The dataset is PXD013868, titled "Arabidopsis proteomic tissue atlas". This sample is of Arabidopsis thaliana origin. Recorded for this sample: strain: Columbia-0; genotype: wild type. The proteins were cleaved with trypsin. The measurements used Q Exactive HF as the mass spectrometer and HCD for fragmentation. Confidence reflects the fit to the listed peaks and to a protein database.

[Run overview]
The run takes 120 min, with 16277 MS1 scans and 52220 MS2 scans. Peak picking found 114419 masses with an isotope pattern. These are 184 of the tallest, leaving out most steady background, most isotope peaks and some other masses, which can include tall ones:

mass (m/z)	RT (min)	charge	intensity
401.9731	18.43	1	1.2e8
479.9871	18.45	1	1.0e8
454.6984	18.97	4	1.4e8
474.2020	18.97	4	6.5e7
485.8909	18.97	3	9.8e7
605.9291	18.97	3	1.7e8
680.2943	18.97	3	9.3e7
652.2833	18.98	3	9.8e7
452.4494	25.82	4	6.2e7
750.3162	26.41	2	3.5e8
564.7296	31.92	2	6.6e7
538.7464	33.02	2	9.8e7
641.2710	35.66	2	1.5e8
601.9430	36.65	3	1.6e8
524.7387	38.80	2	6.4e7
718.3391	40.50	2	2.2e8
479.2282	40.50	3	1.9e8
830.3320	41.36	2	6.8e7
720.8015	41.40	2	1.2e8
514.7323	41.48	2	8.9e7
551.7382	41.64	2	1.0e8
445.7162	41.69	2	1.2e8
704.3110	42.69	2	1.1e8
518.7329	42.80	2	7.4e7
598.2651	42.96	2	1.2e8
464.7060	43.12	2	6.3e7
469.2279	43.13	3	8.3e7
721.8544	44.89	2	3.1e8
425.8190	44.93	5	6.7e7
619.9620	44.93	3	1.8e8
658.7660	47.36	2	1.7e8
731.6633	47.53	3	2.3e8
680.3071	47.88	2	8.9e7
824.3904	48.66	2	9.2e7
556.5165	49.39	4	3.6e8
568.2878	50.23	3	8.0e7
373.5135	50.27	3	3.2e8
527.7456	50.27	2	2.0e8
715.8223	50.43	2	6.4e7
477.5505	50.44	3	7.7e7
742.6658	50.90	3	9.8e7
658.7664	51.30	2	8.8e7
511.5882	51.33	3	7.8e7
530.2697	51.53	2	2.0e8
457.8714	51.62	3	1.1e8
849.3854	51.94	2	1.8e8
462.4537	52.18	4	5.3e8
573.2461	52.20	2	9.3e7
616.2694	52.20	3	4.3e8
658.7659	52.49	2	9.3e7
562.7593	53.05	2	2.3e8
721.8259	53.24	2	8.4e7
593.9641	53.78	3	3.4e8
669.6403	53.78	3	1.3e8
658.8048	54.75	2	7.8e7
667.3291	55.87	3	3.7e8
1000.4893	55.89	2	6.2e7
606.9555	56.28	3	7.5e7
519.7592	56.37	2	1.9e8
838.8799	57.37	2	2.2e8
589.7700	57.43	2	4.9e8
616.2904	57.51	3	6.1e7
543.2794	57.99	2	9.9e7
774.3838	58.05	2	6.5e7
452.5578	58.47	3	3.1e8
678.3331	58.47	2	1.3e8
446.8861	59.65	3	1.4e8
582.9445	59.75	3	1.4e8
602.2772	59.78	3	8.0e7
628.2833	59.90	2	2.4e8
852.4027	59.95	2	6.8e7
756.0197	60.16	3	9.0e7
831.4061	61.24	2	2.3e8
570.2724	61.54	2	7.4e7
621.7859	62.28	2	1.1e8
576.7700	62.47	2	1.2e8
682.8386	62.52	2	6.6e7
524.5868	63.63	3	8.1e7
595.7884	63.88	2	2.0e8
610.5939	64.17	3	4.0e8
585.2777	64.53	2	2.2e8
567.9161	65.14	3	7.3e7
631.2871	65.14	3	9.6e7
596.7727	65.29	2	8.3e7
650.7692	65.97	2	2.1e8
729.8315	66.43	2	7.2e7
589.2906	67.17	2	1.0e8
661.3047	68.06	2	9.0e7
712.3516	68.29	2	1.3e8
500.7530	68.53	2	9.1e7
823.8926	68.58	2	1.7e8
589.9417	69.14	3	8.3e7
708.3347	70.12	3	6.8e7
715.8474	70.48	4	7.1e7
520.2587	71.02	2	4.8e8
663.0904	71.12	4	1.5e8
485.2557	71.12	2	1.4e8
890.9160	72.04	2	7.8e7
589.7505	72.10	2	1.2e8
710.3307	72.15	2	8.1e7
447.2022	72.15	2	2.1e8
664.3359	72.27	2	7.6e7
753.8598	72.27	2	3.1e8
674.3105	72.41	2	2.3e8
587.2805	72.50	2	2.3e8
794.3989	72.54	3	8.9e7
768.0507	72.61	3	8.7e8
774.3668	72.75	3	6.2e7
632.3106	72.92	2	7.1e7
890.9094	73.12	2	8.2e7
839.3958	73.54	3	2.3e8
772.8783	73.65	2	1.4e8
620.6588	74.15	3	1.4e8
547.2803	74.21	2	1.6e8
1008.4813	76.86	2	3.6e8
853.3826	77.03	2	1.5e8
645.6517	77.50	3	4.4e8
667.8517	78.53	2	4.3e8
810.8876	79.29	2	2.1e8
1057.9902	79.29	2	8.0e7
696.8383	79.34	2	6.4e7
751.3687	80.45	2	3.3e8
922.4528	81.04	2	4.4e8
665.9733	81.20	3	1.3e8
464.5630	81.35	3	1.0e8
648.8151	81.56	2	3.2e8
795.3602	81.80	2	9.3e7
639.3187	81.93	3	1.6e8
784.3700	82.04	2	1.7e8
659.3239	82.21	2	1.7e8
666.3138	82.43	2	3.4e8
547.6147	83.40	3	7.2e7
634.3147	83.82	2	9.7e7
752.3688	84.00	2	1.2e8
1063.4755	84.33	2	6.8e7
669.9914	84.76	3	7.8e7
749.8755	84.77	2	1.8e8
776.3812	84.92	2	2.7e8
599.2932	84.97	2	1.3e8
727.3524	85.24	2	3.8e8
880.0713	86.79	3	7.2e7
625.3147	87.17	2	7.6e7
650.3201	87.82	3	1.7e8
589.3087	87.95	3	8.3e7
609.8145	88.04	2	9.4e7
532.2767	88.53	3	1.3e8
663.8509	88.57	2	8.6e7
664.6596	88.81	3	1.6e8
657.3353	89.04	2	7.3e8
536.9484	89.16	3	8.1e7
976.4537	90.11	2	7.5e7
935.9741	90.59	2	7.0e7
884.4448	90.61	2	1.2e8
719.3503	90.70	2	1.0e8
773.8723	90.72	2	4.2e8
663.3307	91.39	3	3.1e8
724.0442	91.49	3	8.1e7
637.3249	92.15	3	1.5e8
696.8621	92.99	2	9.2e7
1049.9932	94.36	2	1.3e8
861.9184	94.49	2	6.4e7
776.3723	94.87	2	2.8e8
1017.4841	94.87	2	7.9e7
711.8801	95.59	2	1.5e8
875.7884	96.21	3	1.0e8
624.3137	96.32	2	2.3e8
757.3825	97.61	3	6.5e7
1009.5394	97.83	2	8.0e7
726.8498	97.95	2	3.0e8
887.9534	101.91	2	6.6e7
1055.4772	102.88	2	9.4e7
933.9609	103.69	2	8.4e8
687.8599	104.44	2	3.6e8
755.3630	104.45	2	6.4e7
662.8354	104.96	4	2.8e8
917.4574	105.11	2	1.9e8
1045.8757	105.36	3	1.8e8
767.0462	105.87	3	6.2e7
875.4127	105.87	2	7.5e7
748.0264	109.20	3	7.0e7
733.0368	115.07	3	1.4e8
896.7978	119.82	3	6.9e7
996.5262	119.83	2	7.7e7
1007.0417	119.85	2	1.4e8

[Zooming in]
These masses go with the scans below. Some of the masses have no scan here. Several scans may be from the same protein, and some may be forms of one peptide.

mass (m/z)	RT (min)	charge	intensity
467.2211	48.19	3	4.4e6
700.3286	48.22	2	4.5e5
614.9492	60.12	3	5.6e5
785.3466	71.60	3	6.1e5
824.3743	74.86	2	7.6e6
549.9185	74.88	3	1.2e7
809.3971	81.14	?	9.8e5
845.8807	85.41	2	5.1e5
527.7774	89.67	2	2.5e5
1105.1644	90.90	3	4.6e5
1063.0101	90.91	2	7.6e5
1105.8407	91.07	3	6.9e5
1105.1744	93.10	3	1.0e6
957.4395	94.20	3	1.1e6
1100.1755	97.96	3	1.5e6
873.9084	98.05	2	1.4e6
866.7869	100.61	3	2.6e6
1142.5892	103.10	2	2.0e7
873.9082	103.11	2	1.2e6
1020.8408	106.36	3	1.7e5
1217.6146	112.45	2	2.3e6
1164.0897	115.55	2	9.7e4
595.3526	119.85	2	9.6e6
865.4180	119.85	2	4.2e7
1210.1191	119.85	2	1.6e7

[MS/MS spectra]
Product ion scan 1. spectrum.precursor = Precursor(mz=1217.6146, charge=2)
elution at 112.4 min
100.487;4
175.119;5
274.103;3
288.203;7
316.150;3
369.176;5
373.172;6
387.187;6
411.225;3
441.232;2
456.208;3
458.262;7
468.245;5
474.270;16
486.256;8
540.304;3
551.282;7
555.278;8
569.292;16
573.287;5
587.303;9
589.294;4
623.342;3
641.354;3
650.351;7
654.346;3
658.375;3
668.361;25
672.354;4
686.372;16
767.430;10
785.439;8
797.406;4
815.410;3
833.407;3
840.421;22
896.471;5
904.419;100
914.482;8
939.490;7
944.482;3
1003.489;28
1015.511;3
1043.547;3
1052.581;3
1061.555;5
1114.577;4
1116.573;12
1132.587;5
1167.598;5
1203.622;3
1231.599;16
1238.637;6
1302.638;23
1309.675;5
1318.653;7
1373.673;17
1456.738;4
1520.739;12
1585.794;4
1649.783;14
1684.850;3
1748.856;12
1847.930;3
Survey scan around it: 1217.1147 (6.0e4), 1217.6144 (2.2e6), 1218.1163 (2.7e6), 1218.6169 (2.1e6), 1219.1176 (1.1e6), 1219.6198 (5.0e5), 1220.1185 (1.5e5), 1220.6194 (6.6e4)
Putative peptide: LGSEVTVVEFAADIVPAM(ox)DGEIR (99%)
Protein: Dihydrolipoyl dehydrogenase 2, mitochondrial (LPD2, Q9M5K2)
Peak labels: 175.119 y1; 274.103 int. GSE; 288.203 y2; 316.150 int. SEV; 369.176 b4-H2O; 373.172 int. GSEV; 387.187 b4; 458.262 a5; 468.245 b5-H2O; 474.270 y4; 486.256 b5; 569.292 b6-H2O; 587.303 b6; 589.294 y5; 658.375 a7; 668.361 b7-H2O; 686.372 b7; 767.430 b8-H2O; 785.439 b8; 840.421 y8-CH4SO; 896.471 b9-H2O; 904.419 y8; 914.482 b9; 939.490 y9-CH4SO; 1003.489 y9; 1015.511 y19-H2O++; 1043.547 b10-H2O; 1061.555 b10; 1114.577 b11-H2O; 1116.573 y10; 1132.587 b11; 1167.598 y11-CH4SO; 1203.622 b12; 1231.599 y11; 1238.637 y12-CH4SO; 1302.638 y12; 1309.675 y13-CH4SO; 1318.653 b13; 1373.673 y13; 1456.738 y14-CH4SO; 1520.739 y14; 1585.794 y15-CH4SO; 1649.783 y15; 1684.850 y16-CH4SO; 1748.856 y16; 1847.930 y17

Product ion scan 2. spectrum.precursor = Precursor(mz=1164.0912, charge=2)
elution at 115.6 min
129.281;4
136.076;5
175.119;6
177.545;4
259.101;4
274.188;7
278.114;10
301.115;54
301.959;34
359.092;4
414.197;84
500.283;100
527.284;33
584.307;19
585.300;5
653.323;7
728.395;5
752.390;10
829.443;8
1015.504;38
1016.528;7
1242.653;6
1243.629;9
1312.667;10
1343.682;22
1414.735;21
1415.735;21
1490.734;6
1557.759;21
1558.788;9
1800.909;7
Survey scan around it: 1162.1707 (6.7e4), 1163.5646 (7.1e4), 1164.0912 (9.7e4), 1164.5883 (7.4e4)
Putative peptide: (carb)-EQLLGSVDVTNIGETLDPEVR (90%)
Protein: Rho GDP-dissociation inhibitor 1 (GDI1, Q9SFC6)
Peak labels: 175.119 y1; 274.188 y2; 301.115 b2; 414.197 b3; 500.283 y4; 527.284 b4; 584.307 b5; 653.323 b6-H2O; 728.395 y6; 752.390 b7-H2O; 829.443 y7; 1015.504 y9; 1312.667 b12; 1343.682 y12; 1557.759 y14; 1800.909 y17

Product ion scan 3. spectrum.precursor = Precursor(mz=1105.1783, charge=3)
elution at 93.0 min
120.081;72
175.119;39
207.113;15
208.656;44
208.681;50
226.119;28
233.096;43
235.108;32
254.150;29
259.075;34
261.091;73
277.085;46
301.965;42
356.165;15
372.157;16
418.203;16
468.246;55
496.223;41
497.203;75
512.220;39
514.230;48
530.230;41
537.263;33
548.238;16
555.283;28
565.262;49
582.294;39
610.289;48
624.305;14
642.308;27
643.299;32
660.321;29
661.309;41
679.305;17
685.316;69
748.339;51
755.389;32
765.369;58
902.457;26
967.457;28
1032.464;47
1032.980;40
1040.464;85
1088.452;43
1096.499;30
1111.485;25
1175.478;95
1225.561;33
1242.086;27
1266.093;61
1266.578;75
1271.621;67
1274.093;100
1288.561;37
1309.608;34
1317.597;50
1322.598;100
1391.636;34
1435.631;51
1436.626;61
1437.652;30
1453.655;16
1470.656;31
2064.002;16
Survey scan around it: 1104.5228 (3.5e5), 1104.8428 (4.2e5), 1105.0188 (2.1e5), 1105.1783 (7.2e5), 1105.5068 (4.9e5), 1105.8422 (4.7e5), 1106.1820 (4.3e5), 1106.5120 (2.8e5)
Putative peptide: EM(ox)LGTFSPQLEPYNHVMPEETTPSGMFAR isolated at M+1 (90%)
Protein: Rho GDP-dissociation inhibitor 1 (GDI1, Q9SFC6)
Peak labels: 120.081 imm(F); 175.119 y1; 259.075 b2-H2O; 277.085 b2; 372.157 b3-H2O; 468.246 int. PQLE; 512.220 int. PYNH; 530.230 b5-H2O; 548.238 b5; 748.339 y7-NH3; 765.369 y7; 967.457 y9; 1032.464 y18++; 1096.499 y10; 1225.561 y11; 1266.093 y22++; 1309.608 y23++; 1322.598 y12; 1435.631 y13-H2O; 1436.626 y13-NH3; 1453.655 y13

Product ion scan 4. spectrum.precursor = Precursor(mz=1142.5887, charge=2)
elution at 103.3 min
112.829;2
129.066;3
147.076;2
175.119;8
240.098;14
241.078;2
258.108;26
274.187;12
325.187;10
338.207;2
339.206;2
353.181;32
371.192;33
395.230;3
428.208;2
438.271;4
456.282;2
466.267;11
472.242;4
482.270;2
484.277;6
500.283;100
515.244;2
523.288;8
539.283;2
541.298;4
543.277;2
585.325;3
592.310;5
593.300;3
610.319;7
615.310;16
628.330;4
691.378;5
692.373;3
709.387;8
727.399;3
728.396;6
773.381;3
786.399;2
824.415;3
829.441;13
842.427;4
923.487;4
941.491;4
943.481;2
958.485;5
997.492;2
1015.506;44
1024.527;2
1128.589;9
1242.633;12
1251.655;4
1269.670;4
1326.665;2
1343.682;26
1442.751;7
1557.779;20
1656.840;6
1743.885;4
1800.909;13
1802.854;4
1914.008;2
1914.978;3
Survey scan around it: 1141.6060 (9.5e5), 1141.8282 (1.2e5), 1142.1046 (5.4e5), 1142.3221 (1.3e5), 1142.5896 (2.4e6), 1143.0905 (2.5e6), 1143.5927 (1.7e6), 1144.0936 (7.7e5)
Relative to scan 2, the neutral mass is about 43.01 Da lighter. Shared peaks include that scan's y2, y4, y6, y7, y9, y12, y14 and y17. Shifted by that mass: scan 2's b2 to 258.108, b3 to 371.192, b4 to 484.277, b5 to 541.298, b12 to 1269.670.
Putative peptide: EQLLGSVDVTNIGETLDPEVR (99%)
Protein: Rho GDP-dissociation inhibitor 1 (GDI1, Q9SFC6)
Peak labels: 175.119 y1; 240.098 b2-H2O; 258.108 b2; 274.187 y2; 353.181 b3-H2O; 371.192 b3; 456.282 a4; 466.267 b4-H2O; 482.270 y4-H2O; 484.277 b4; 500.283 y4; 523.288 b5-H2O; 541.298 b5; 610.319 b6-H2O; 615.310 y5; 628.330 b6; 709.387 b7-H2O; 727.399 b7; 728.396 y6; 824.415 b8-H2O; 829.441 y7; 842.427 b8; 923.487 b9-H2O; 941.491 b9; 958.485 y8; 997.492 y9-H2O; 1015.506 y9; 1024.527 b10-H2O; 1128.589 y10; 1242.633 y11; 1251.655 b12-H2O; 1269.670 b12; 1343.682 y12; 1442.751 y13; 1557.779 y14; 1656.840 y15; 1743.885 y16; 1800.909 y17

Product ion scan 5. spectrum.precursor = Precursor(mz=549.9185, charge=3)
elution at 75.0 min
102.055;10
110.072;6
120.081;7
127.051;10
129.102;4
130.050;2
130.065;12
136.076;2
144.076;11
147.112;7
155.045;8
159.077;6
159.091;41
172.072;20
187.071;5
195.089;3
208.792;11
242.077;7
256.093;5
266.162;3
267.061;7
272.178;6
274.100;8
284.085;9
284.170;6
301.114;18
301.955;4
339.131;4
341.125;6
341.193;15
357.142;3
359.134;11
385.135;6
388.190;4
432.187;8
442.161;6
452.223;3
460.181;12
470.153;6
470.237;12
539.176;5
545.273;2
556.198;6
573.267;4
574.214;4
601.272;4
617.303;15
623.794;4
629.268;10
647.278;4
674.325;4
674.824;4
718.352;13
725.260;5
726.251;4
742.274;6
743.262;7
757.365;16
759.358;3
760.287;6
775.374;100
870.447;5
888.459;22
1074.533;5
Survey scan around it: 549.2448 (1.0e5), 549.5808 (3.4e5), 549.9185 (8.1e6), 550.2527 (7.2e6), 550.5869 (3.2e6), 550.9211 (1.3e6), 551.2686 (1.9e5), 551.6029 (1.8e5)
Putative peptide: NGETGDWIGTFEGHK (99%)
Protein: Serine-threonine kinase receptor-associated protein (XIW1, Q9XI22)
Peak labels: 102.055 imm(E); 110.072 imm(H); 120.081 imm(F); 129.102 y1-H2O; 144.076 a2; 147.112 y1; 155.045 b2-NH3; 159.077 int. TG; 159.091 imm(W); 172.072 b2; 187.071 int. GE; 195.089 int. GH; 266.162 y2-H2O; 284.085 b3-NH3; 284.170 y2; 301.114 b3; 341.193 y3; 359.134 int. GDW; 385.135 b4-NH3; 388.190 y7++; 442.161 b5-NH3; 452.223 y4-H2O; 460.181 int. TGDW; 470.237 y4; 556.198 b6-H2O; 574.214 b6; 617.303 y5; 623.794 y11++; 674.325 y12++; 674.824 y12++ isotope; 718.352 y6; 742.274 b7-H2O; 743.262 b7-NH3; 757.365 y7-H2O; 760.287 b7; 775.374 y7; 870.447 y8-H2O; 888.459 y8; 1074.533 y9

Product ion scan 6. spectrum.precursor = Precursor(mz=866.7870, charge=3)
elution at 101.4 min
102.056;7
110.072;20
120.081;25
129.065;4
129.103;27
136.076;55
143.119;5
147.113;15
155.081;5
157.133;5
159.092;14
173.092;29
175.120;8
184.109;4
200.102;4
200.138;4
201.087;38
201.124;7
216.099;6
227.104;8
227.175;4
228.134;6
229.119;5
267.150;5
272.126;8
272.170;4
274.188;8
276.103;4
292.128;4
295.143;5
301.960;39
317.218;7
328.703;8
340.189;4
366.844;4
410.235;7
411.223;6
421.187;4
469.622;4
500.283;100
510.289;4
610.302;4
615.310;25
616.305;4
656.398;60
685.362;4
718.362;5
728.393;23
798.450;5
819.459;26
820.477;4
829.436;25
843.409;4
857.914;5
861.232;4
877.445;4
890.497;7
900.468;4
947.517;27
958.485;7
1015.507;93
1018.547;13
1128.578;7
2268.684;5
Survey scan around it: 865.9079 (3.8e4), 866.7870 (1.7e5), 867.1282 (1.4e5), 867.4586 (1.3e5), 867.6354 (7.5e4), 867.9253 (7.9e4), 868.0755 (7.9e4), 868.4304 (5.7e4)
Against scan 4, this peptide measures about 314.18 Da heavier. Shared peaks include scan 4's y2, y4, y5, y6, y7, y8, y9 and y10. Shifted by that mass: scan 4's b3 to 685.362 (b5 here), b4 to 798.450 (b6 here).
Putative peptide: WKEQLLGSVDVTNIGETLDPEVR (99%)
Protein: Rho GDP-dissociation inhibitor 1 (GDI1, Q9SFC6)
Peak labels: 102.056 imm(E); 159.092 imm(W); 175.120 y1; 274.188 y2; 500.283 y4; 615.310 y5; 685.362 b5; 728.393 y6; 798.450 b6; 829.436 y7; 958.485 y8; 1015.507 y9; 1128.578 y10

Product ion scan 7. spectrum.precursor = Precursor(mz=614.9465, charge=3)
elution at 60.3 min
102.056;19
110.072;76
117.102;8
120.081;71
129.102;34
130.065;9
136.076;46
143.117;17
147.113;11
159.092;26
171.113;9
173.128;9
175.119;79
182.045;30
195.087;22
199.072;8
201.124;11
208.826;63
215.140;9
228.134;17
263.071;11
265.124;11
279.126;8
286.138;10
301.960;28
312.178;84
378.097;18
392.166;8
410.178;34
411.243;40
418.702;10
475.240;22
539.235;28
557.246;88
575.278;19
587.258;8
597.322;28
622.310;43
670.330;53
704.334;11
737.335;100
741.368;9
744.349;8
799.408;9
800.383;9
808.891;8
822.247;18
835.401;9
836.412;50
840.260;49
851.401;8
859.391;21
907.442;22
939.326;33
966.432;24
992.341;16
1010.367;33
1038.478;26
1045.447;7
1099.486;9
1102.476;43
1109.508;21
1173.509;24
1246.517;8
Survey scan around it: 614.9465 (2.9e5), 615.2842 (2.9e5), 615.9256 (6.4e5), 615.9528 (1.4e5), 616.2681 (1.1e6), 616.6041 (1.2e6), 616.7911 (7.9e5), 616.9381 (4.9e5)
Putative peptide: HGNTFIAGGEDM(ox)WVHR (90%)
Protein: Serine-threonine kinase receptor-associated protein (XIW1, Q9XI22)
Peak labels: 102.056 imm(E); 110.072 imm(H); 120.081 imm(F); 159.092 imm(W); 175.119 y1; 195.087 b2; 263.071 int. DM(ox); 279.126 b5++; 312.178 y2; 392.166 b4-H2O; 410.178 b4; 411.243 y3; 539.235 b5-H2O; 557.246 b5; 587.258 y10++; 597.322 y4; 670.330 b6; 741.368 b7; 859.391 y6; 966.432 b10-H2O; 1038.478 y9-CH4SO; 1045.447 y8; 1099.486 b11; 1102.476 y9; 1109.508 y10-CH4SO; 1173.509 y10; 1246.517 b12

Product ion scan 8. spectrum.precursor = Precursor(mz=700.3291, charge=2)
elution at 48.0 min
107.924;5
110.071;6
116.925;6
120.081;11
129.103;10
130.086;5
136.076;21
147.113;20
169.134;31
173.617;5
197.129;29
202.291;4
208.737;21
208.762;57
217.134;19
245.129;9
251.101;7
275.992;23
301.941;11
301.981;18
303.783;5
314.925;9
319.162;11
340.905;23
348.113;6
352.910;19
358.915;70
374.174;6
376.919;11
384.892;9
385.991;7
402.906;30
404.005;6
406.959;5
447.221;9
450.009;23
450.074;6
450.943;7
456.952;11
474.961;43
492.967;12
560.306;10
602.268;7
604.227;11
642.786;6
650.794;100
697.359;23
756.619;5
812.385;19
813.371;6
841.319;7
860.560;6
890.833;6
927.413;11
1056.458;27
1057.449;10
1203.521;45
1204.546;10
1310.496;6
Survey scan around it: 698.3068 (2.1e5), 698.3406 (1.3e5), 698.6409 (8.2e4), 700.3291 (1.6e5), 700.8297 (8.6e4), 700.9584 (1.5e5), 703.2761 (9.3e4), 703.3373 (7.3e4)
Putative peptide: VPFEDDHLQGDK (99%)
Protein: At1g64300/F15H21_13 (At1g64300, Q944S4)
Peak labels: 110.071 imm(H); 120.081 imm(F); 129.103 y1-H2O; 130.086 y1-NH3; 147.113 y1; 169.134 a2; 197.129 b2; 319.162 y3; 374.174 int. PFE; 447.221 y4; 560.306 y5; 602.268 y10++; 604.227 int. PFEDD; 650.794 y11++; 697.359 y6; 812.385 y7; 927.413 y8; 1056.458 y9; 1203.521 y10

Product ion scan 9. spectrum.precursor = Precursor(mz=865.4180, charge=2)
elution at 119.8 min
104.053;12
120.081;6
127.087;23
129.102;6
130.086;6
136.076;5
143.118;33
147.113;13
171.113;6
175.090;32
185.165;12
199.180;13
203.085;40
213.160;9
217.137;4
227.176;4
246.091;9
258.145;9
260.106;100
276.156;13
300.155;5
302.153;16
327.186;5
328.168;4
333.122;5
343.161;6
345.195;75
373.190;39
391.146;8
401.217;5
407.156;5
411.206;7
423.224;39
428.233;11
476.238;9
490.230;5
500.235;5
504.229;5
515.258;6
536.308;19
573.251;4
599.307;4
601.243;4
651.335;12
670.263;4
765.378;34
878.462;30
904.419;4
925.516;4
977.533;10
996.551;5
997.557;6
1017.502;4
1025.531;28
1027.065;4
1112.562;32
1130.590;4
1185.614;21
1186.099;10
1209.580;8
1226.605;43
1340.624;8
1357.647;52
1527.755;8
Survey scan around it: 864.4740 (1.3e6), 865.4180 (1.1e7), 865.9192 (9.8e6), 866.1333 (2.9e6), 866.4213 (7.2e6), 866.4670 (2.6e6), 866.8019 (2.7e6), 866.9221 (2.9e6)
Putative peptide: AMGIMNSFINDIFEK (99%)
Protein: Histone H2B.3 (At2g28720, Q9SI96) (or a close relative)
Peak labels: 104.053 imm(M); 120.081 imm(F); 129.102 y1-H2O; 130.086 y1-NH3; 143.118 int. GI-CO; 147.113 y1; 171.113 int. GI; 175.090 a2; 203.085 b2; 246.091 int. MN; 258.145 y2-H2O; 260.106 b3; 276.156 y2; 302.153 int. MGI; 333.122 int. MNS; 343.161 int. IND; 345.195 a4; 373.190 b4; 423.224 y3; 476.238 a5; 490.230 int. FIND; 504.229 b5; 536.308 y4; 601.243 b6-NH3; 651.335 y5; 765.378 y6; 878.462 y7; 1025.531 y8; 1112.562 y9; 1209.580 y10-NH3; 1226.605 y10; 1340.624 y11-NH3; 1357.647 y11; 1527.755 y13
Likely interfering peptide: DAIEAVLLM(ox)IENPER [z=2] - 300.155 b3; 401.217 y3; 500.235 b5; 515.258 y4; 599.307 b6; 904.419 y7; 1017.502 y8; 1130.590 y9

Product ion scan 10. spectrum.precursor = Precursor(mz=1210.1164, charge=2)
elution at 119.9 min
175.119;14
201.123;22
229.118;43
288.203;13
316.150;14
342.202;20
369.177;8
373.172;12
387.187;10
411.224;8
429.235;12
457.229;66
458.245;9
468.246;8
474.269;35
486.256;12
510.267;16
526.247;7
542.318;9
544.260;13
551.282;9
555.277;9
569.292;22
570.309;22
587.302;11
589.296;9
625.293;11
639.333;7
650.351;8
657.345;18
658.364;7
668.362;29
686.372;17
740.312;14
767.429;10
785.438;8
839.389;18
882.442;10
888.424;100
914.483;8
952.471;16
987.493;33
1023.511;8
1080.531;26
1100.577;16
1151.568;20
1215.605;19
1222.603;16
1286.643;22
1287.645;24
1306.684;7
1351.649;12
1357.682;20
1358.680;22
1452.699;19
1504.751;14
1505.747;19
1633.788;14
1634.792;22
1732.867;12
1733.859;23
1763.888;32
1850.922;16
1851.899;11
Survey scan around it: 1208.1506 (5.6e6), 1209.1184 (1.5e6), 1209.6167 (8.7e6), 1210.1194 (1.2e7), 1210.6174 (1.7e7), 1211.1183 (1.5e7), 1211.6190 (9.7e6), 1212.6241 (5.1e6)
Putative peptide: LGSEVTVVEFAADIVPAMDGEIR isolated at M+1 (99%)
Protein: Dihydrolipoyl dehydrogenase 2, mitochondrial (LPD2, Q9M5K2)
Peak labels: 175.119 y1; 201.123 int. VT; 229.118 int. EV; 288.203 y2; 316.150 int. SEV; 369.177 b4-H2O; 373.172 int. GSEV; 387.187 b4; 429.235 int. EVTV; 468.246 b5-H2O; 474.269 y4; 486.256 b5; 569.292 b6-H2O; 587.302 b6; 589.296 y5; 668.362 b7-H2O; 686.372 b7; 767.429 b8-H2O; 785.438 b8; 888.424 y8; 914.483 b9; 987.493 y9; 1100.577 y10; 1215.605 y11; 1286.643 y12; 1287.645 y12 isotope; 1357.682 y13; 1358.680 y13 isotope; 1504.751 y14; 1505.747 y14 isotope; 1633.788 y15; 1634.792 y15 isotope; 1732.867 y16; 1733.859 y16 isotope

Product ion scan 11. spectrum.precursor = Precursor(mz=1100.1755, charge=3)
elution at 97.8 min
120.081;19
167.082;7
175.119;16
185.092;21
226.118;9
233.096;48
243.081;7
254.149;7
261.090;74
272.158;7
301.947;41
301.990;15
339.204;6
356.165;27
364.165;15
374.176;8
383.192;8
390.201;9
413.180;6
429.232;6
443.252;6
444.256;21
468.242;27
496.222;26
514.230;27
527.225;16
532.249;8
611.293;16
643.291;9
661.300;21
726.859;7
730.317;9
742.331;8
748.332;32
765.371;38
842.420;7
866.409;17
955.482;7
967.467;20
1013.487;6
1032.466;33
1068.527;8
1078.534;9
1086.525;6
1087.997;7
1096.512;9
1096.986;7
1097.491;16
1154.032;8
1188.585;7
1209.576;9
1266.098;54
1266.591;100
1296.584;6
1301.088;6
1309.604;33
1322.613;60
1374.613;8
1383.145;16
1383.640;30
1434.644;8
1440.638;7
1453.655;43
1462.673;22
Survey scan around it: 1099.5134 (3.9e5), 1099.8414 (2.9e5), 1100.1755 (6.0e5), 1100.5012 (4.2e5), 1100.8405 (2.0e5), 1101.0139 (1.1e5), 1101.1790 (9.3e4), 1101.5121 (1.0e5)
Putative peptide: EMLGTFSPQLEPYNHVMPEETTPSGMFAR isolated at M+2 (98%)
Protein: Rho GDP-dissociation inhibitor 1 (GDI1, Q9SFC6)
Peak labels: 120.081 imm(F); 167.082 int. SP-H2O; 175.119 y1; 185.092 int. SP; 226.118 int. PQ; 233.096 a2; 243.081 b2-H2O; 261.090 b2; 339.204 int. PQL; 356.165 b3-H2O; 374.176 b3; 383.192 y7++; 413.180 b4-H2O; 514.230 b5-H2O; 532.249 b5; 611.293 int. PYNHV; 661.300 b6-H2O; 742.331 int. PYNHVM; 748.332 b7-H2O; 765.371 y7; 866.409 y8; 967.467 y9; 1032.466 y18++; 1086.525 b10-H2O; 1087.997 y19-H2O++; 1096.512 y10; 1096.986 y19++; 1097.491 y19++ isotope; 1266.098 y22++; 1266.591 b22++; 1301.088 y23-NH3++; 1309.604 y23++; 1322.613 y12; 1374.613 y24-NH3++; 1383.145 y24++; 1383.640 y24++ isotope; 1453.655 y13

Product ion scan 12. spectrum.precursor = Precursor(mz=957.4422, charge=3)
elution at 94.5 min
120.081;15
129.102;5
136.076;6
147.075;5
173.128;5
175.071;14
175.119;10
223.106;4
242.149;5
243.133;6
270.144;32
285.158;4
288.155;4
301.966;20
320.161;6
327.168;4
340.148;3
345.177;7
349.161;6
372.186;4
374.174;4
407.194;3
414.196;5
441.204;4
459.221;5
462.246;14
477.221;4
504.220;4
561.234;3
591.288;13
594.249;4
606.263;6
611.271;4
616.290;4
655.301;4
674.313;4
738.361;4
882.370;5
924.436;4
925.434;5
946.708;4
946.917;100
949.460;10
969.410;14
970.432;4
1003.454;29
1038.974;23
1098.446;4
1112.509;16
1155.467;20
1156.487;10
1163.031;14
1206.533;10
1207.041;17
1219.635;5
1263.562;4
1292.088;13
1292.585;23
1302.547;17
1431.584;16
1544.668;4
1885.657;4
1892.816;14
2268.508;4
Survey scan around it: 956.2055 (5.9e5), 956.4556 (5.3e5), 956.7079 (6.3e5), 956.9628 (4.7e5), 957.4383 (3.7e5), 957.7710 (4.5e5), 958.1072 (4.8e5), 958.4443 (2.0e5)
Putative peptide: SSIGNSTFALPGGHLEFGESFEEC(cam)AAR (99%)
Protein: Nudix hydrolase 1 (NUDT1, Q9CA40)
Peak labels: 120.081 imm(F); 147.075 a2; 175.071 b2; 175.119 y1; 243.133 int. LE; 270.144 b3-H2O; 285.158 int. IGN; 288.155 b3; 320.161 int. TFA; 327.168 b4-H2O; 345.177 b4; 349.161 int. PGGH; 372.186 int. SIGN; 407.194 int. STFA; 441.204 b5-H2O; 459.221 b5; 462.246 int. PGGHL; 477.221 y4; 591.288 int. PGGHLE; 606.263 y5; 655.301 b14-NH3++; 882.370 y7; 946.917 y17++; 969.410 y8; 1003.454 y18++; 1038.974 y19++; 1098.446 y9; 1112.509 y20++; 1155.467 y10; 1163.031 y21++; 1206.533 y22++; 1207.041 y22++ isotope; 1263.562 y23++; 1292.088 y24++; 1292.585 y24++ isotope; 1302.547 y11; 1431.584 y12; 1544.668 y13; 1892.816 y17

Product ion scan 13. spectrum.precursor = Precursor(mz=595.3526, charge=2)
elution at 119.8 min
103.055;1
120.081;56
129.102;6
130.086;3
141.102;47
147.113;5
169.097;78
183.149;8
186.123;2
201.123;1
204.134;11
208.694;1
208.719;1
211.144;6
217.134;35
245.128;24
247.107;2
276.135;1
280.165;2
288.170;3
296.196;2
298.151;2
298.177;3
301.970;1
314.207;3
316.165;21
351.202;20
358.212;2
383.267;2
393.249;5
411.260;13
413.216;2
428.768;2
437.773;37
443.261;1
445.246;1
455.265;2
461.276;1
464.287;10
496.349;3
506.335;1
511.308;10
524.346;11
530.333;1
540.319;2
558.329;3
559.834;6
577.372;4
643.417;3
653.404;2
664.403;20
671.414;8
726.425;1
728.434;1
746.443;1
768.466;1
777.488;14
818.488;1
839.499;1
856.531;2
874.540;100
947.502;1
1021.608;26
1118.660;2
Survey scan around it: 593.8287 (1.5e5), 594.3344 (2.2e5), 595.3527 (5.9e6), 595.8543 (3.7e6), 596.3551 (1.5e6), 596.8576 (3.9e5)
Putative peptide: APFPLSLIFGK (99%)
Protein: Glycine-rich protein 20 (GRP20, Q9LY07)
Peak labels: 120.081 imm(F); 129.102 y1-H2O; 130.086 y1-NH3; 141.102 a2; 147.113 y1; 169.097 b2; 183.149 int. PL-CO; 186.123 y2-H2O; 201.123 int. LS; 204.134 y2; 211.144 int. PL; 217.134 int. PF-CO; 245.128 int. PF; 280.165 int. PLS-H2O; 288.170 a3; 296.196 int. LSL-H2O; 298.151 b3-H2O; 298.177 int. PLS; 314.207 int. LSL; 316.165 b3; 351.202 y3; 358.212 int. FPL; 411.260 int. PLSL; 413.216 b4; 428.768 y8-H2O++; 437.773 y8++; 445.246 int. FPLS; 455.265 int. PFPL; 461.276 int. SLIF; 464.287 y4; 511.308 y9++; 524.346 int. PLSLI; 559.834 y10++; 577.372 y5; 664.403 y6; 671.414 int. PLSLIF; 726.425 b7; 777.488 y7; 839.499 b8; 856.531 y8-H2O; 874.540 y8; 1021.608 y9; 1118.660 y10

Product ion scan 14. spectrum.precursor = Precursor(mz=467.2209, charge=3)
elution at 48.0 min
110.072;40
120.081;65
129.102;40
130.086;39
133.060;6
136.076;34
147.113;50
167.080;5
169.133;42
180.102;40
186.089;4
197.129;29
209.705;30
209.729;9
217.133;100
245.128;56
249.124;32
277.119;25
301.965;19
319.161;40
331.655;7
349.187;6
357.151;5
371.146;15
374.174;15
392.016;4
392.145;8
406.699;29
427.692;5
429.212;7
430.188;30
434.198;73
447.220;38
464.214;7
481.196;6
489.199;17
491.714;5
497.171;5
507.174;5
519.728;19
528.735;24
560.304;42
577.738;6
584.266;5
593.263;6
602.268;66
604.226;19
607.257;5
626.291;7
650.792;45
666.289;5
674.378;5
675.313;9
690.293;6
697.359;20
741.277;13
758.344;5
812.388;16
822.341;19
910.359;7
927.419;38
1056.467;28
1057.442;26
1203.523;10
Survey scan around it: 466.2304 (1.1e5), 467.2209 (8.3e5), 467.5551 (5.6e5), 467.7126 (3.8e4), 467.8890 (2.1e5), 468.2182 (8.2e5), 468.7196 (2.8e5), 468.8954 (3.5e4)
Same neutral mass as scan 8, at another charge and at about the same time. Recurring here: scan 8's y5, y6, y7, y8, y9, y10, y10++ and y11++.
Putative peptide: VPFEDDHLQGDK (99%)
Protein: At1g64300/F15H21_13 (At1g64300, Q944S4)
Peak labels: 110.072 imm(H); 120.081 imm(F); 129.102 y1-H2O; 130.086 y1-NH3; 147.113 y1; 169.133 a2; 186.089 int. QG; 197.129 b2; 217.133 int. PF-CO; 245.128 int. PF; 249.124 int. FE-CO; 277.119 int. FE; 319.161 y3; 349.187 y6++; 374.174 int. PFE; 392.145 int. FED; 406.699 y7++; 429.212 y4-H2O; 430.188 y4-NH3; 434.198 y11+++; 447.220 y4; 464.214 y8++; 489.199 int. PFED; 507.174 int. FEDD; 519.728 y9-H2O++; 528.735 y9++; 560.304 y5; 593.263 y10-H2O++; 602.268 y10++; 604.226 int. PFEDD; 650.792 y11++; 697.359 y6; 812.388 y7; 822.341 b7-H2O; 927.419 y8; 1056.467 y9; 1203.523 y10

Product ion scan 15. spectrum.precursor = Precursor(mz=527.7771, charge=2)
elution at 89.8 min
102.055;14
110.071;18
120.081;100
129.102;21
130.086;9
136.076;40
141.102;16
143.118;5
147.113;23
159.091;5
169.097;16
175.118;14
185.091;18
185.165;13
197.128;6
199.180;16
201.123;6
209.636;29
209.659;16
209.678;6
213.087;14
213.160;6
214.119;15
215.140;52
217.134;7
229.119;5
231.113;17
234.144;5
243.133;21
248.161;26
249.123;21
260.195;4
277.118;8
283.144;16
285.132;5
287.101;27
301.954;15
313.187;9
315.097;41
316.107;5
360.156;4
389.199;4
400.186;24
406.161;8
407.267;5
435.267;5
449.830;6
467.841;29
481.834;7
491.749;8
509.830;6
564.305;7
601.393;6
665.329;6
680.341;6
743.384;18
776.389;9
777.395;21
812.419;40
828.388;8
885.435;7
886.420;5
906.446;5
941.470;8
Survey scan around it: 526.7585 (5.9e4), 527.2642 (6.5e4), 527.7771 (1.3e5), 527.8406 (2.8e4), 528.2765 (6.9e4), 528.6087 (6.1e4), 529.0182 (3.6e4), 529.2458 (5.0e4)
Putative peptide: LEFEEFIK (98%)
Protein: 3-epi-6-deoxocathasterone 23-monooxygenase CYP90C1 (CYP90C1, Q9M066)
Peak labels: 102.055 imm(E); 120.081 imm(F); 129.102 y1-H2O; 130.086 y1-NH3; 147.113 y1; 215.140 a2; 243.133 b2; 260.195 y2; 406.161 int. EFE; 407.267 y3; 812.419 y6; 941.470 y7

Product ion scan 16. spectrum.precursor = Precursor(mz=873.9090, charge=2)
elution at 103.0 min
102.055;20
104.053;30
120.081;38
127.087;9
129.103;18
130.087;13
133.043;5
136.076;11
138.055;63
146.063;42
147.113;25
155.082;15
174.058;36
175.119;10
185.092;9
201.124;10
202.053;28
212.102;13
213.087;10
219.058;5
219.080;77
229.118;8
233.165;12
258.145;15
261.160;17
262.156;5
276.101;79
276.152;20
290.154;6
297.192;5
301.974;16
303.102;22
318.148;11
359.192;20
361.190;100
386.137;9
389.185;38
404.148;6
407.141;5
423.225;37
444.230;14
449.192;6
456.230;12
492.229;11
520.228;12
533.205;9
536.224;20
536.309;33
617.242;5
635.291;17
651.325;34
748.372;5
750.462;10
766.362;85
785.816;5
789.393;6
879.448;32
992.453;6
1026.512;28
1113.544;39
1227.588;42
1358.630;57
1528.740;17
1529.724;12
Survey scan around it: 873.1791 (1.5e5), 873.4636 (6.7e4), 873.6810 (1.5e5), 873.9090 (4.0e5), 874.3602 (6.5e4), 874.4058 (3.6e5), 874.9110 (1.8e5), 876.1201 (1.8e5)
Against scan 9, this peptide measures about 16.98 Da heavier. Recurring here: scan 9's y1, y2, y3 and y4.
Putative peptide: AM(ox)GIMNSFIN(deam)DIFEK (99%)
Protein: Histone H2B.3 (At2g28720, Q9SI96) (or a close relative)
Peak labels: 102.055 imm(E); 104.053 imm(M); 120.081 imm(F); 129.103 y1-H2O; 130.087 y1-NH3; 147.113 y1; 155.082 b2-CH4SO; 201.124 int. IN(deam)-CO; 212.102 b3-CH4SO; 219.080 b2; 229.118 int. IN(deam); 233.165 int. FI-CO; 258.145 y2-H2O; 261.160 int. FI; 276.101 b3; 276.152 y2; 318.148 int. M(ox)GI; 361.190 a4; 389.185 b4; 423.225 y3; 449.192 int. M(ox)GIM; 456.230 b5-CH4SO; 492.229 a5; 520.228 b5; 536.309 y4; 617.242 b6-NH3; 766.362 y6; 879.448 y7; 1026.512 y8; 1113.544 y9; 1227.588 y10; 1358.630 y11; 1528.740 y13

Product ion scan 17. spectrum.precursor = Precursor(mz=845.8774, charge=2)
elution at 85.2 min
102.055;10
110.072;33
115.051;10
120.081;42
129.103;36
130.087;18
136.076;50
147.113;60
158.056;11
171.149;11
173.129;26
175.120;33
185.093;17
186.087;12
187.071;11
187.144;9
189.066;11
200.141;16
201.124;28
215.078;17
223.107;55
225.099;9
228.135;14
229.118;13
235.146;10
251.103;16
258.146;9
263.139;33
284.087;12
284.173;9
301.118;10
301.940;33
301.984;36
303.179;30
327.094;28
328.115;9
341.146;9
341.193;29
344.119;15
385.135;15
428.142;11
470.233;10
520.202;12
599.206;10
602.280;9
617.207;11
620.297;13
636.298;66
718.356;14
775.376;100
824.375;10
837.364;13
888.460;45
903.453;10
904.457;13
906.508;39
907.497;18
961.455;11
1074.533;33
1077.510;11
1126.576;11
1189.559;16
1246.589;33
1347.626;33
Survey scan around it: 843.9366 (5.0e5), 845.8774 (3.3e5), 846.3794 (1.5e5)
Against scan 5, the neutral mass is about 43.01 Da heavier. The peaks in common include that scan's y1, y2, y3, y4, y6, y7, y8 and y9. Shifted by that mass: scan 5's b2 to 215.078, b3 to 344.119, b6 to 617.207.
Putative peptide: (carb)-NGETGDWIGTFEGHK (85%)
Protein: Serine-threonine kinase receptor-associated protein (XIW1, Q9XI22)
Peak labels: 102.055 imm(E); 110.072 imm(H); 120.081 imm(F); 129.103 y1-H2O; 130.087 y1-NH3; 147.113 y1; 158.056 b1; 187.071 int. GE; 215.078 b2; 284.173 y2; 327.094 b3-NH3; 341.193 y3; 344.119 b3; 428.142 b4-NH3; 470.233 y4; 599.206 b6-H2O; 617.207 b6; 718.356 y6; 775.376 y7; 837.364 prec-NH3++; 888.460 y8; 1074.533 y9; 1189.559 y10; 1246.589 y11; 1347.626 y12

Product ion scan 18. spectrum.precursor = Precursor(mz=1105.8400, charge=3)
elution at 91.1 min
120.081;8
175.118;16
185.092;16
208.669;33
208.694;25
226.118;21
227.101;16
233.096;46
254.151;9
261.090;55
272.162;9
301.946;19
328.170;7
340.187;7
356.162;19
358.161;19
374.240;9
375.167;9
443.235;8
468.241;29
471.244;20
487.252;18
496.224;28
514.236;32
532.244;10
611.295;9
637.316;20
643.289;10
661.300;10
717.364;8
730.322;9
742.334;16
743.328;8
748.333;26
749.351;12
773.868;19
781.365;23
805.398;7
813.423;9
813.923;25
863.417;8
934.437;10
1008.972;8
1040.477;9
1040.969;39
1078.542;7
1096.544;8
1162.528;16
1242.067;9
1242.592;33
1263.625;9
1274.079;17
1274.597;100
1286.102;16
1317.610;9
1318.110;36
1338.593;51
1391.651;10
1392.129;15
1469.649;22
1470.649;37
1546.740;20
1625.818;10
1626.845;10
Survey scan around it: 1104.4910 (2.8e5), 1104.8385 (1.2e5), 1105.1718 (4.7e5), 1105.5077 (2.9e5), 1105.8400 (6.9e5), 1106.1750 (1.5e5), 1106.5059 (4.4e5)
Putative peptide: EMLGTFSPQLEPYN(deam)HVMPEETTPSGM(ox)FAR isolated at M+2 (80%) / EMLGTFSPQLEPYNHVMPEETTPSGM(ox)FAR isolated at M+3 (5%)
A deamidated peptide is hard to tell from a heavier isotope of the unmodified one.
Protein: Rho GDP-dissociation inhibitor 1 (GDI1, Q9SFC6)
Peak labels (top candidate): 120.081 imm(F); 175.118 y1; 185.092 int. SP; 226.118 int. PQ; 227.101 int. EP; 233.096 a2; 254.151 int. LGT-H2O; 261.090 b2; 272.162 int. LGT; 328.170 int. VMP; 340.187 int. LEP; 356.162 b3-H2O; 514.236 b5-H2O; 532.244 b5; 661.300 b6-H2O; 717.364 y7-CH4SO; 748.333 b7-H2O; 781.365 y7; 1040.969 y18++; 1274.597 y22++; 1286.102 y23-CH4SO++; 1318.110 y23++; 1338.593 y12; 1391.651 y24++; 1469.649 y13; 1470.649 y26++

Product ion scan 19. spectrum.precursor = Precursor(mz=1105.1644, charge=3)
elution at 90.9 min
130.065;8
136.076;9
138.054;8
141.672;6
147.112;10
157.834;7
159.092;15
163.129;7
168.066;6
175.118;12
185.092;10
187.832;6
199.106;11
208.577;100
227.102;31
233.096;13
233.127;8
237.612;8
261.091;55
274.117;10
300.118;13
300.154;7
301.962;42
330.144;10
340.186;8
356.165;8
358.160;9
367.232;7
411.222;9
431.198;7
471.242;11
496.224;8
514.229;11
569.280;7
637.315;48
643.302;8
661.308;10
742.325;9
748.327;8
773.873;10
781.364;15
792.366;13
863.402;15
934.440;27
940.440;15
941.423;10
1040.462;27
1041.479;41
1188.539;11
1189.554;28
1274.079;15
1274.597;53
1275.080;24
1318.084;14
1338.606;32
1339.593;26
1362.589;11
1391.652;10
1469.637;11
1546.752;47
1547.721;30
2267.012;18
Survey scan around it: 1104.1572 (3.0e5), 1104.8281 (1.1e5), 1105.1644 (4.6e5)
Putative peptide: EMLGTFSPQ(deam)LEPYNHVMPEETTPSGM(ox)FAR (70%) / EMLGTFSPQLEPYN(deam)HVMPEETTPSGM(ox)FAR (10%)
The doubt is over which residue is modified.
Protein: Rho GDP-dissociation inhibitor 1 (GDI1, Q9SFC6), if the peptide is right
Peak labels (top candidate): 136.076 imm(Y); 175.118 y1; 233.096 a2; 261.091 b2; 300.154 int. TTP; 340.186 int. PQ(deam)L; 356.165 b3-H2O; 431.198 b4; 514.229 b5-H2O; 661.308 b6-H2O; 748.327 b7-H2O; 781.364 y7; 863.402 b8; 1040.462 y18++; 1274.597 y22++; 1318.084 y23++; 1338.606 y12; 1391.652 y24++; 1469.637 y13

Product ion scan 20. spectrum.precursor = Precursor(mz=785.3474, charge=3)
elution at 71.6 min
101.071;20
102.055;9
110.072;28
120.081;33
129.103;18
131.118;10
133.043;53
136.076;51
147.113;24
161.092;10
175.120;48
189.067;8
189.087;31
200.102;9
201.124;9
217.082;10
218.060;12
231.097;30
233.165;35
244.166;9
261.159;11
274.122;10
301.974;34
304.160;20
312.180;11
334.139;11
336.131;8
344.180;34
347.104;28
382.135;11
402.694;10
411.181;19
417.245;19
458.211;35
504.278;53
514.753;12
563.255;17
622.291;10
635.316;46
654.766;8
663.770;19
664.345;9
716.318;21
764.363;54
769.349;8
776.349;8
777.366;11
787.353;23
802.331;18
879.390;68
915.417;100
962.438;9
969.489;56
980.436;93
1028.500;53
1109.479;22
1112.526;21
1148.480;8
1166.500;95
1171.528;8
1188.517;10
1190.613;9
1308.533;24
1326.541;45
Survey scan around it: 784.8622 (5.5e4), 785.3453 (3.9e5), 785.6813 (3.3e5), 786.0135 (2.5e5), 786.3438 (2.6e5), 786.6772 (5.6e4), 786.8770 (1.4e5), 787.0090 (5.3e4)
Putative peptide: IC(cam)HFGTAQLC(cam)GETDEMSLER (99%)
Protein: hypothetical protein (AT9943_LOCUS13849, A0A7G2EUR2)
Peak labels: 101.071 imm(Q); 102.055 imm(E); 110.072 imm(H); 120.081 imm(F); 133.043 imm(C(cam)); 175.120 y1; 189.087 int. TD-CO; 200.102 int. AQ; 201.124 int. SL; 217.082 int. TD; 218.060 int. C(cam)G; 231.097 int. ET; 274.122 b2; 304.160 y2; 347.104 int. C(cam)GE; 411.181 b3; 417.245 y3; 458.211 b8++; 504.278 y4; 514.753 b9++; 635.316 y5; 654.766 y11-H2O++; 663.770 y11++; 716.318 b6; 764.363 y6; 769.349 b7-H2O; 787.353 b7; 879.390 y7; 915.417 b8; 980.436 y8; 1028.500 b9; 1109.479 y9; 1148.480 y10-H2O; 1166.500 y10; 1188.517 b10; 1308.533 y11-H2O; 1326.541 y11

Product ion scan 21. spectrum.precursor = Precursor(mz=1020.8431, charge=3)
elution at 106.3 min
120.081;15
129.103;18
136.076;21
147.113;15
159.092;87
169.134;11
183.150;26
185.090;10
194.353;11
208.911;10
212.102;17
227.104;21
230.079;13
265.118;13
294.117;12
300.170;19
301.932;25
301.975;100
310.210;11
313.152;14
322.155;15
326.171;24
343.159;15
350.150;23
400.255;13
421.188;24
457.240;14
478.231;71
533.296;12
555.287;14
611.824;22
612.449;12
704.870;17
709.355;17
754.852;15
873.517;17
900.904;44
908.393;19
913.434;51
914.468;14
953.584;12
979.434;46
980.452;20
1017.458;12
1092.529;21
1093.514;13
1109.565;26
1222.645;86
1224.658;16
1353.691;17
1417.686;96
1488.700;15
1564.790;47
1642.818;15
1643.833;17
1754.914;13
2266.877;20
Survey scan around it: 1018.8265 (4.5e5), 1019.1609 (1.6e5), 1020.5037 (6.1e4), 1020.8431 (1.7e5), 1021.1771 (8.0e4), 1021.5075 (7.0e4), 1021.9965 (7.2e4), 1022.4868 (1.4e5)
Putative peptide: ASSRPTTPDPVIWYAPEVLAEM(ox)EQDLK isolated at M+1 (90%)
Protein: At1g64300/F15H21_13 (At1g64300, Q944S4)
Peak labels: 129.103 y1-H2O; 136.076 imm(Y); 147.113 y1; 159.092 imm(W); 227.104 int. PE; 300.170 int. IW; 310.210 int. PVI; 322.155 int. WY-CO; 326.171 int. PEV; 350.150 int. WY; 421.188 int. WYA; 555.287 b11++; 611.824 b12++; 704.870 b13++; 709.355 y12++; 908.393 y7; 913.434 b9; 979.434 y8; 1092.529 y9; 1109.565 b11; 1222.645 b12; 1353.691 y12-CH4SO; 1417.686 y12; 1488.700 y13; 1642.818 b15; 1643.833 b15 isotope

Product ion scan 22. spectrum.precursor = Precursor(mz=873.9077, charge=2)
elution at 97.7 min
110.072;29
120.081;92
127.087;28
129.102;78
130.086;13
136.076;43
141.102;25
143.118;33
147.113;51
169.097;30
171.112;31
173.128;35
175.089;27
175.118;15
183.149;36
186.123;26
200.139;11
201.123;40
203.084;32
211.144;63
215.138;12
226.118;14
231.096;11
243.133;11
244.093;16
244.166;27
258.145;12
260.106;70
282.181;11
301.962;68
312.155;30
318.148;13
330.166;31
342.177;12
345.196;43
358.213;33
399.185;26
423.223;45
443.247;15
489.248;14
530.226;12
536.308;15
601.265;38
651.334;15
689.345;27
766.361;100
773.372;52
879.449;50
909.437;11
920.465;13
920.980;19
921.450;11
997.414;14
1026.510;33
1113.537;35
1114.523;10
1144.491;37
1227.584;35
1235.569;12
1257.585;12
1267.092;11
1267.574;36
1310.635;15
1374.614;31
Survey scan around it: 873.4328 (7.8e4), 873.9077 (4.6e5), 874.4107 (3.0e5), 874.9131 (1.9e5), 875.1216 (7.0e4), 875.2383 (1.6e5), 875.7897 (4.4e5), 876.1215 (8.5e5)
Same precursor as scan 16, but 5 min earlier. A modification may sit on another residue here, which would move the fragments between the two sites. The peaks in common include that scan's y1, y3, y4, y6, y7, y8, y9 and y10.
Putative peptide: AMGIM(ox)NSFIN(deam)DIFEK (99%)
Protein: Histone H2B.3 (At2g28720, Q9SI96) (or a close relative)
Peak labels: 120.081 imm(F); 129.102 y1-H2O; 130.086 y1-NH3; 147.113 y1; 175.089 a2; 203.084 b2; 258.145 y2-H2O; 260.106 b3; 318.148 int. GIM(ox); 423.223 y3; 536.308 y4; 651.334 y5; 766.361 y6; 879.449 y7; 1026.510 y8; 1113.537 y9; 1227.584 y10; 1374.614 y11

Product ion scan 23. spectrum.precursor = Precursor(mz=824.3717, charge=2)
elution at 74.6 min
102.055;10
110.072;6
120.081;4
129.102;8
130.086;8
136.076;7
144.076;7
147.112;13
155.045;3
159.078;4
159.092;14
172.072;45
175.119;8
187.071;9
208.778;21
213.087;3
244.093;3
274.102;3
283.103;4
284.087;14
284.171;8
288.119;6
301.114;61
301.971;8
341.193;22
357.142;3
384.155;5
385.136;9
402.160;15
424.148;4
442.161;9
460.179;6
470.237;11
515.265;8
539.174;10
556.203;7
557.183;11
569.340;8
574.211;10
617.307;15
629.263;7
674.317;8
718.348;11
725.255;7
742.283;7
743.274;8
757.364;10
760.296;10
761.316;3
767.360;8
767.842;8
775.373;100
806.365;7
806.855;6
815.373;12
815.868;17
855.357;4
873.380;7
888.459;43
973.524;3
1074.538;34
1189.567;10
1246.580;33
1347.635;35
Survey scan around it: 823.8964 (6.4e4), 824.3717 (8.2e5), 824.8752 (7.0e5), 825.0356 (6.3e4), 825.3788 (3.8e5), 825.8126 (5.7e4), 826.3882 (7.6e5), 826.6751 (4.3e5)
The same neutral mass as scan 5, in a different charge state and at about the same time. The peaks in common include scan 5's y3, y4, y5, y6, y7, y8, y9 and y12++.
Putative peptide: NGETGDWIGTFEGHK (99%)
Protein: Serine-threonine kinase receptor-associated protein (XIW1, Q9XI22)
Peak labels: 102.055 imm(E); 110.072 imm(H); 120.081 imm(F); 129.102 y1-H2O; 130.086 y1-NH3; 144.076 a2; 147.112 y1; 155.045 b2-NH3; 159.078 int. TG; 159.092 imm(W); 172.072 b2; 187.071 int. GE; 274.102 int. TGD; 283.103 b3-H2O; 284.087 b3-NH3; 284.171 y2; 288.119 int. GET; 301.114 b3; 341.193 y3; 384.155 b4-H2O; 385.136 b4-NH3; 402.160 b4; 442.161 b5-NH3; 460.179 int. TGDW; 470.237 y4; 556.203 b6-H2O; 557.183 b6-NH3; 574.211 b6; 617.307 y5; 674.317 y12++; 718.348 y6; 742.283 b7-H2O; 743.274 b7-NH3; 757.364 y7-H2O; 760.296 b7; 767.360 y14++; 775.373 y7; 815.373 prec-H2O++; 815.868 prec-NH3++; 855.357 b8-H2O; 873.380 b8; 888.459 y8; 1074.538 y9; 1189.567 y10; 1246.580 y11; 1347.635 y12

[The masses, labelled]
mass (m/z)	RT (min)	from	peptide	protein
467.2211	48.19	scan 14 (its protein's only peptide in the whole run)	VPFEDDHLQGDK	At1g64300/F15H21_13 (Q944S4) (rests on one peptide)
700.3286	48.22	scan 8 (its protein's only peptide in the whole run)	VPFEDDHLQGDK	At1g64300/F15H21_13 (Q944S4) (rests on one peptide)
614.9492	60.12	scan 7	HGNTFIAGGEDM(ox)WVHR	XIW1
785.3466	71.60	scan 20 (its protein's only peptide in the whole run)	IC(cam)HFGTAQLC(cam)GETDEMSLER	hypothetical protein (A0A7G2EUR2) (rests on one peptide)
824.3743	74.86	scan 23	NGETGDWIGTFEGHK	XIW1
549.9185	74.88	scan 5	NGETGDWIGTFEGHK	XIW1
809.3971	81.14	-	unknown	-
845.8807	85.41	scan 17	(carb)-NGETGDWIGTFEGHK	XIW1
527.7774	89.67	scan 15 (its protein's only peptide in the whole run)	LEFEEFIK	CYP90C1 (rests on one peptide)
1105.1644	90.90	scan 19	EMLGTFSPQ(deam)LEPYNHVMPEETTPSGM(ox)FAR (uncertain)	GDI1, if the peptide is right
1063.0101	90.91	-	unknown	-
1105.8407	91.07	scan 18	EMLGTFSPQLEPYN(deam)HVMPEETTPSGM(ox)FAR isolated at M+2 (uncertain)	GDI1
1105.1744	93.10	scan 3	EM(ox)LGTFSPQLEPYNHVMPEETTPSGMFAR isolated at M+1	GDI1
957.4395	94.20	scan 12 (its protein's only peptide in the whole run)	SSIGNSTFALPGGHLEFGESFEEC(cam)AAR	NUDT1 (rests on one peptide)
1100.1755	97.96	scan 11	EMLGTFSPQLEPYNHVMPEETTPSGMFAR isolated at M+2	GDI1
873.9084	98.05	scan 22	AMGIM(ox)NSFIN(deam)DIFEK	At2g28720 (or a close relative)
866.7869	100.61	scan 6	WKEQLLGSVDVTNIGETLDPEVR	GDI1
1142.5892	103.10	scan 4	EQLLGSVDVTNIGETLDPEVR	GDI1
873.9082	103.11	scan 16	AM(ox)GIMNSFIN(deam)DIFEK	At2g28720 (or a close relative)
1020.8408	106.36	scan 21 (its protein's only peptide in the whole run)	ASSRPTTPDPVIWYAPEVLAEM(ox)EQDLK isolated at M+1	At1g64300/F15H21_13 (Q944S4) (rests on one peptide)
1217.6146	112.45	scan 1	LGSEVTVVEFAADIVPAM(ox)DGEIR	LPD2
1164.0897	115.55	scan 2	(carb)-EQLLGSVDVTNIGETLDPEVR	GDI1
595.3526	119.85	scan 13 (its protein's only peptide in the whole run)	APFPLSLIFGK	GRP20 (rests on one peptide)
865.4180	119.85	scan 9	AMGIMNSFINDIFEK	At2g28720 (or a close relative)
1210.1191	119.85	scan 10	LGSEVTVVEFAADIVPAMDGEIR isolated at M+1	LPD2

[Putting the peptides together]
- Scans 2, 3, 4, 6, 11 and 18: 3 peptides of Rho GDP-dissociation inhibitor 1 (GDI1, Q9SFC6). These scans cover residues 86-108 and 179-207 of its 240 residues. Scan 19 may belong here too.
- Scans 5, 7, 17 and 23: 2 peptides of Serine-threonine kinase receptor-associated protein (XIW1, Q9XI22). These scans cover residues 42-56 and 234-249 of its 333 residues.
- Scans 8, 14 and 21: 2 peptides of At1g64300/F15H21_13 (At1g64300, Q944S4). These scans cover residues 397-423 and 452-463 of its 717 residues.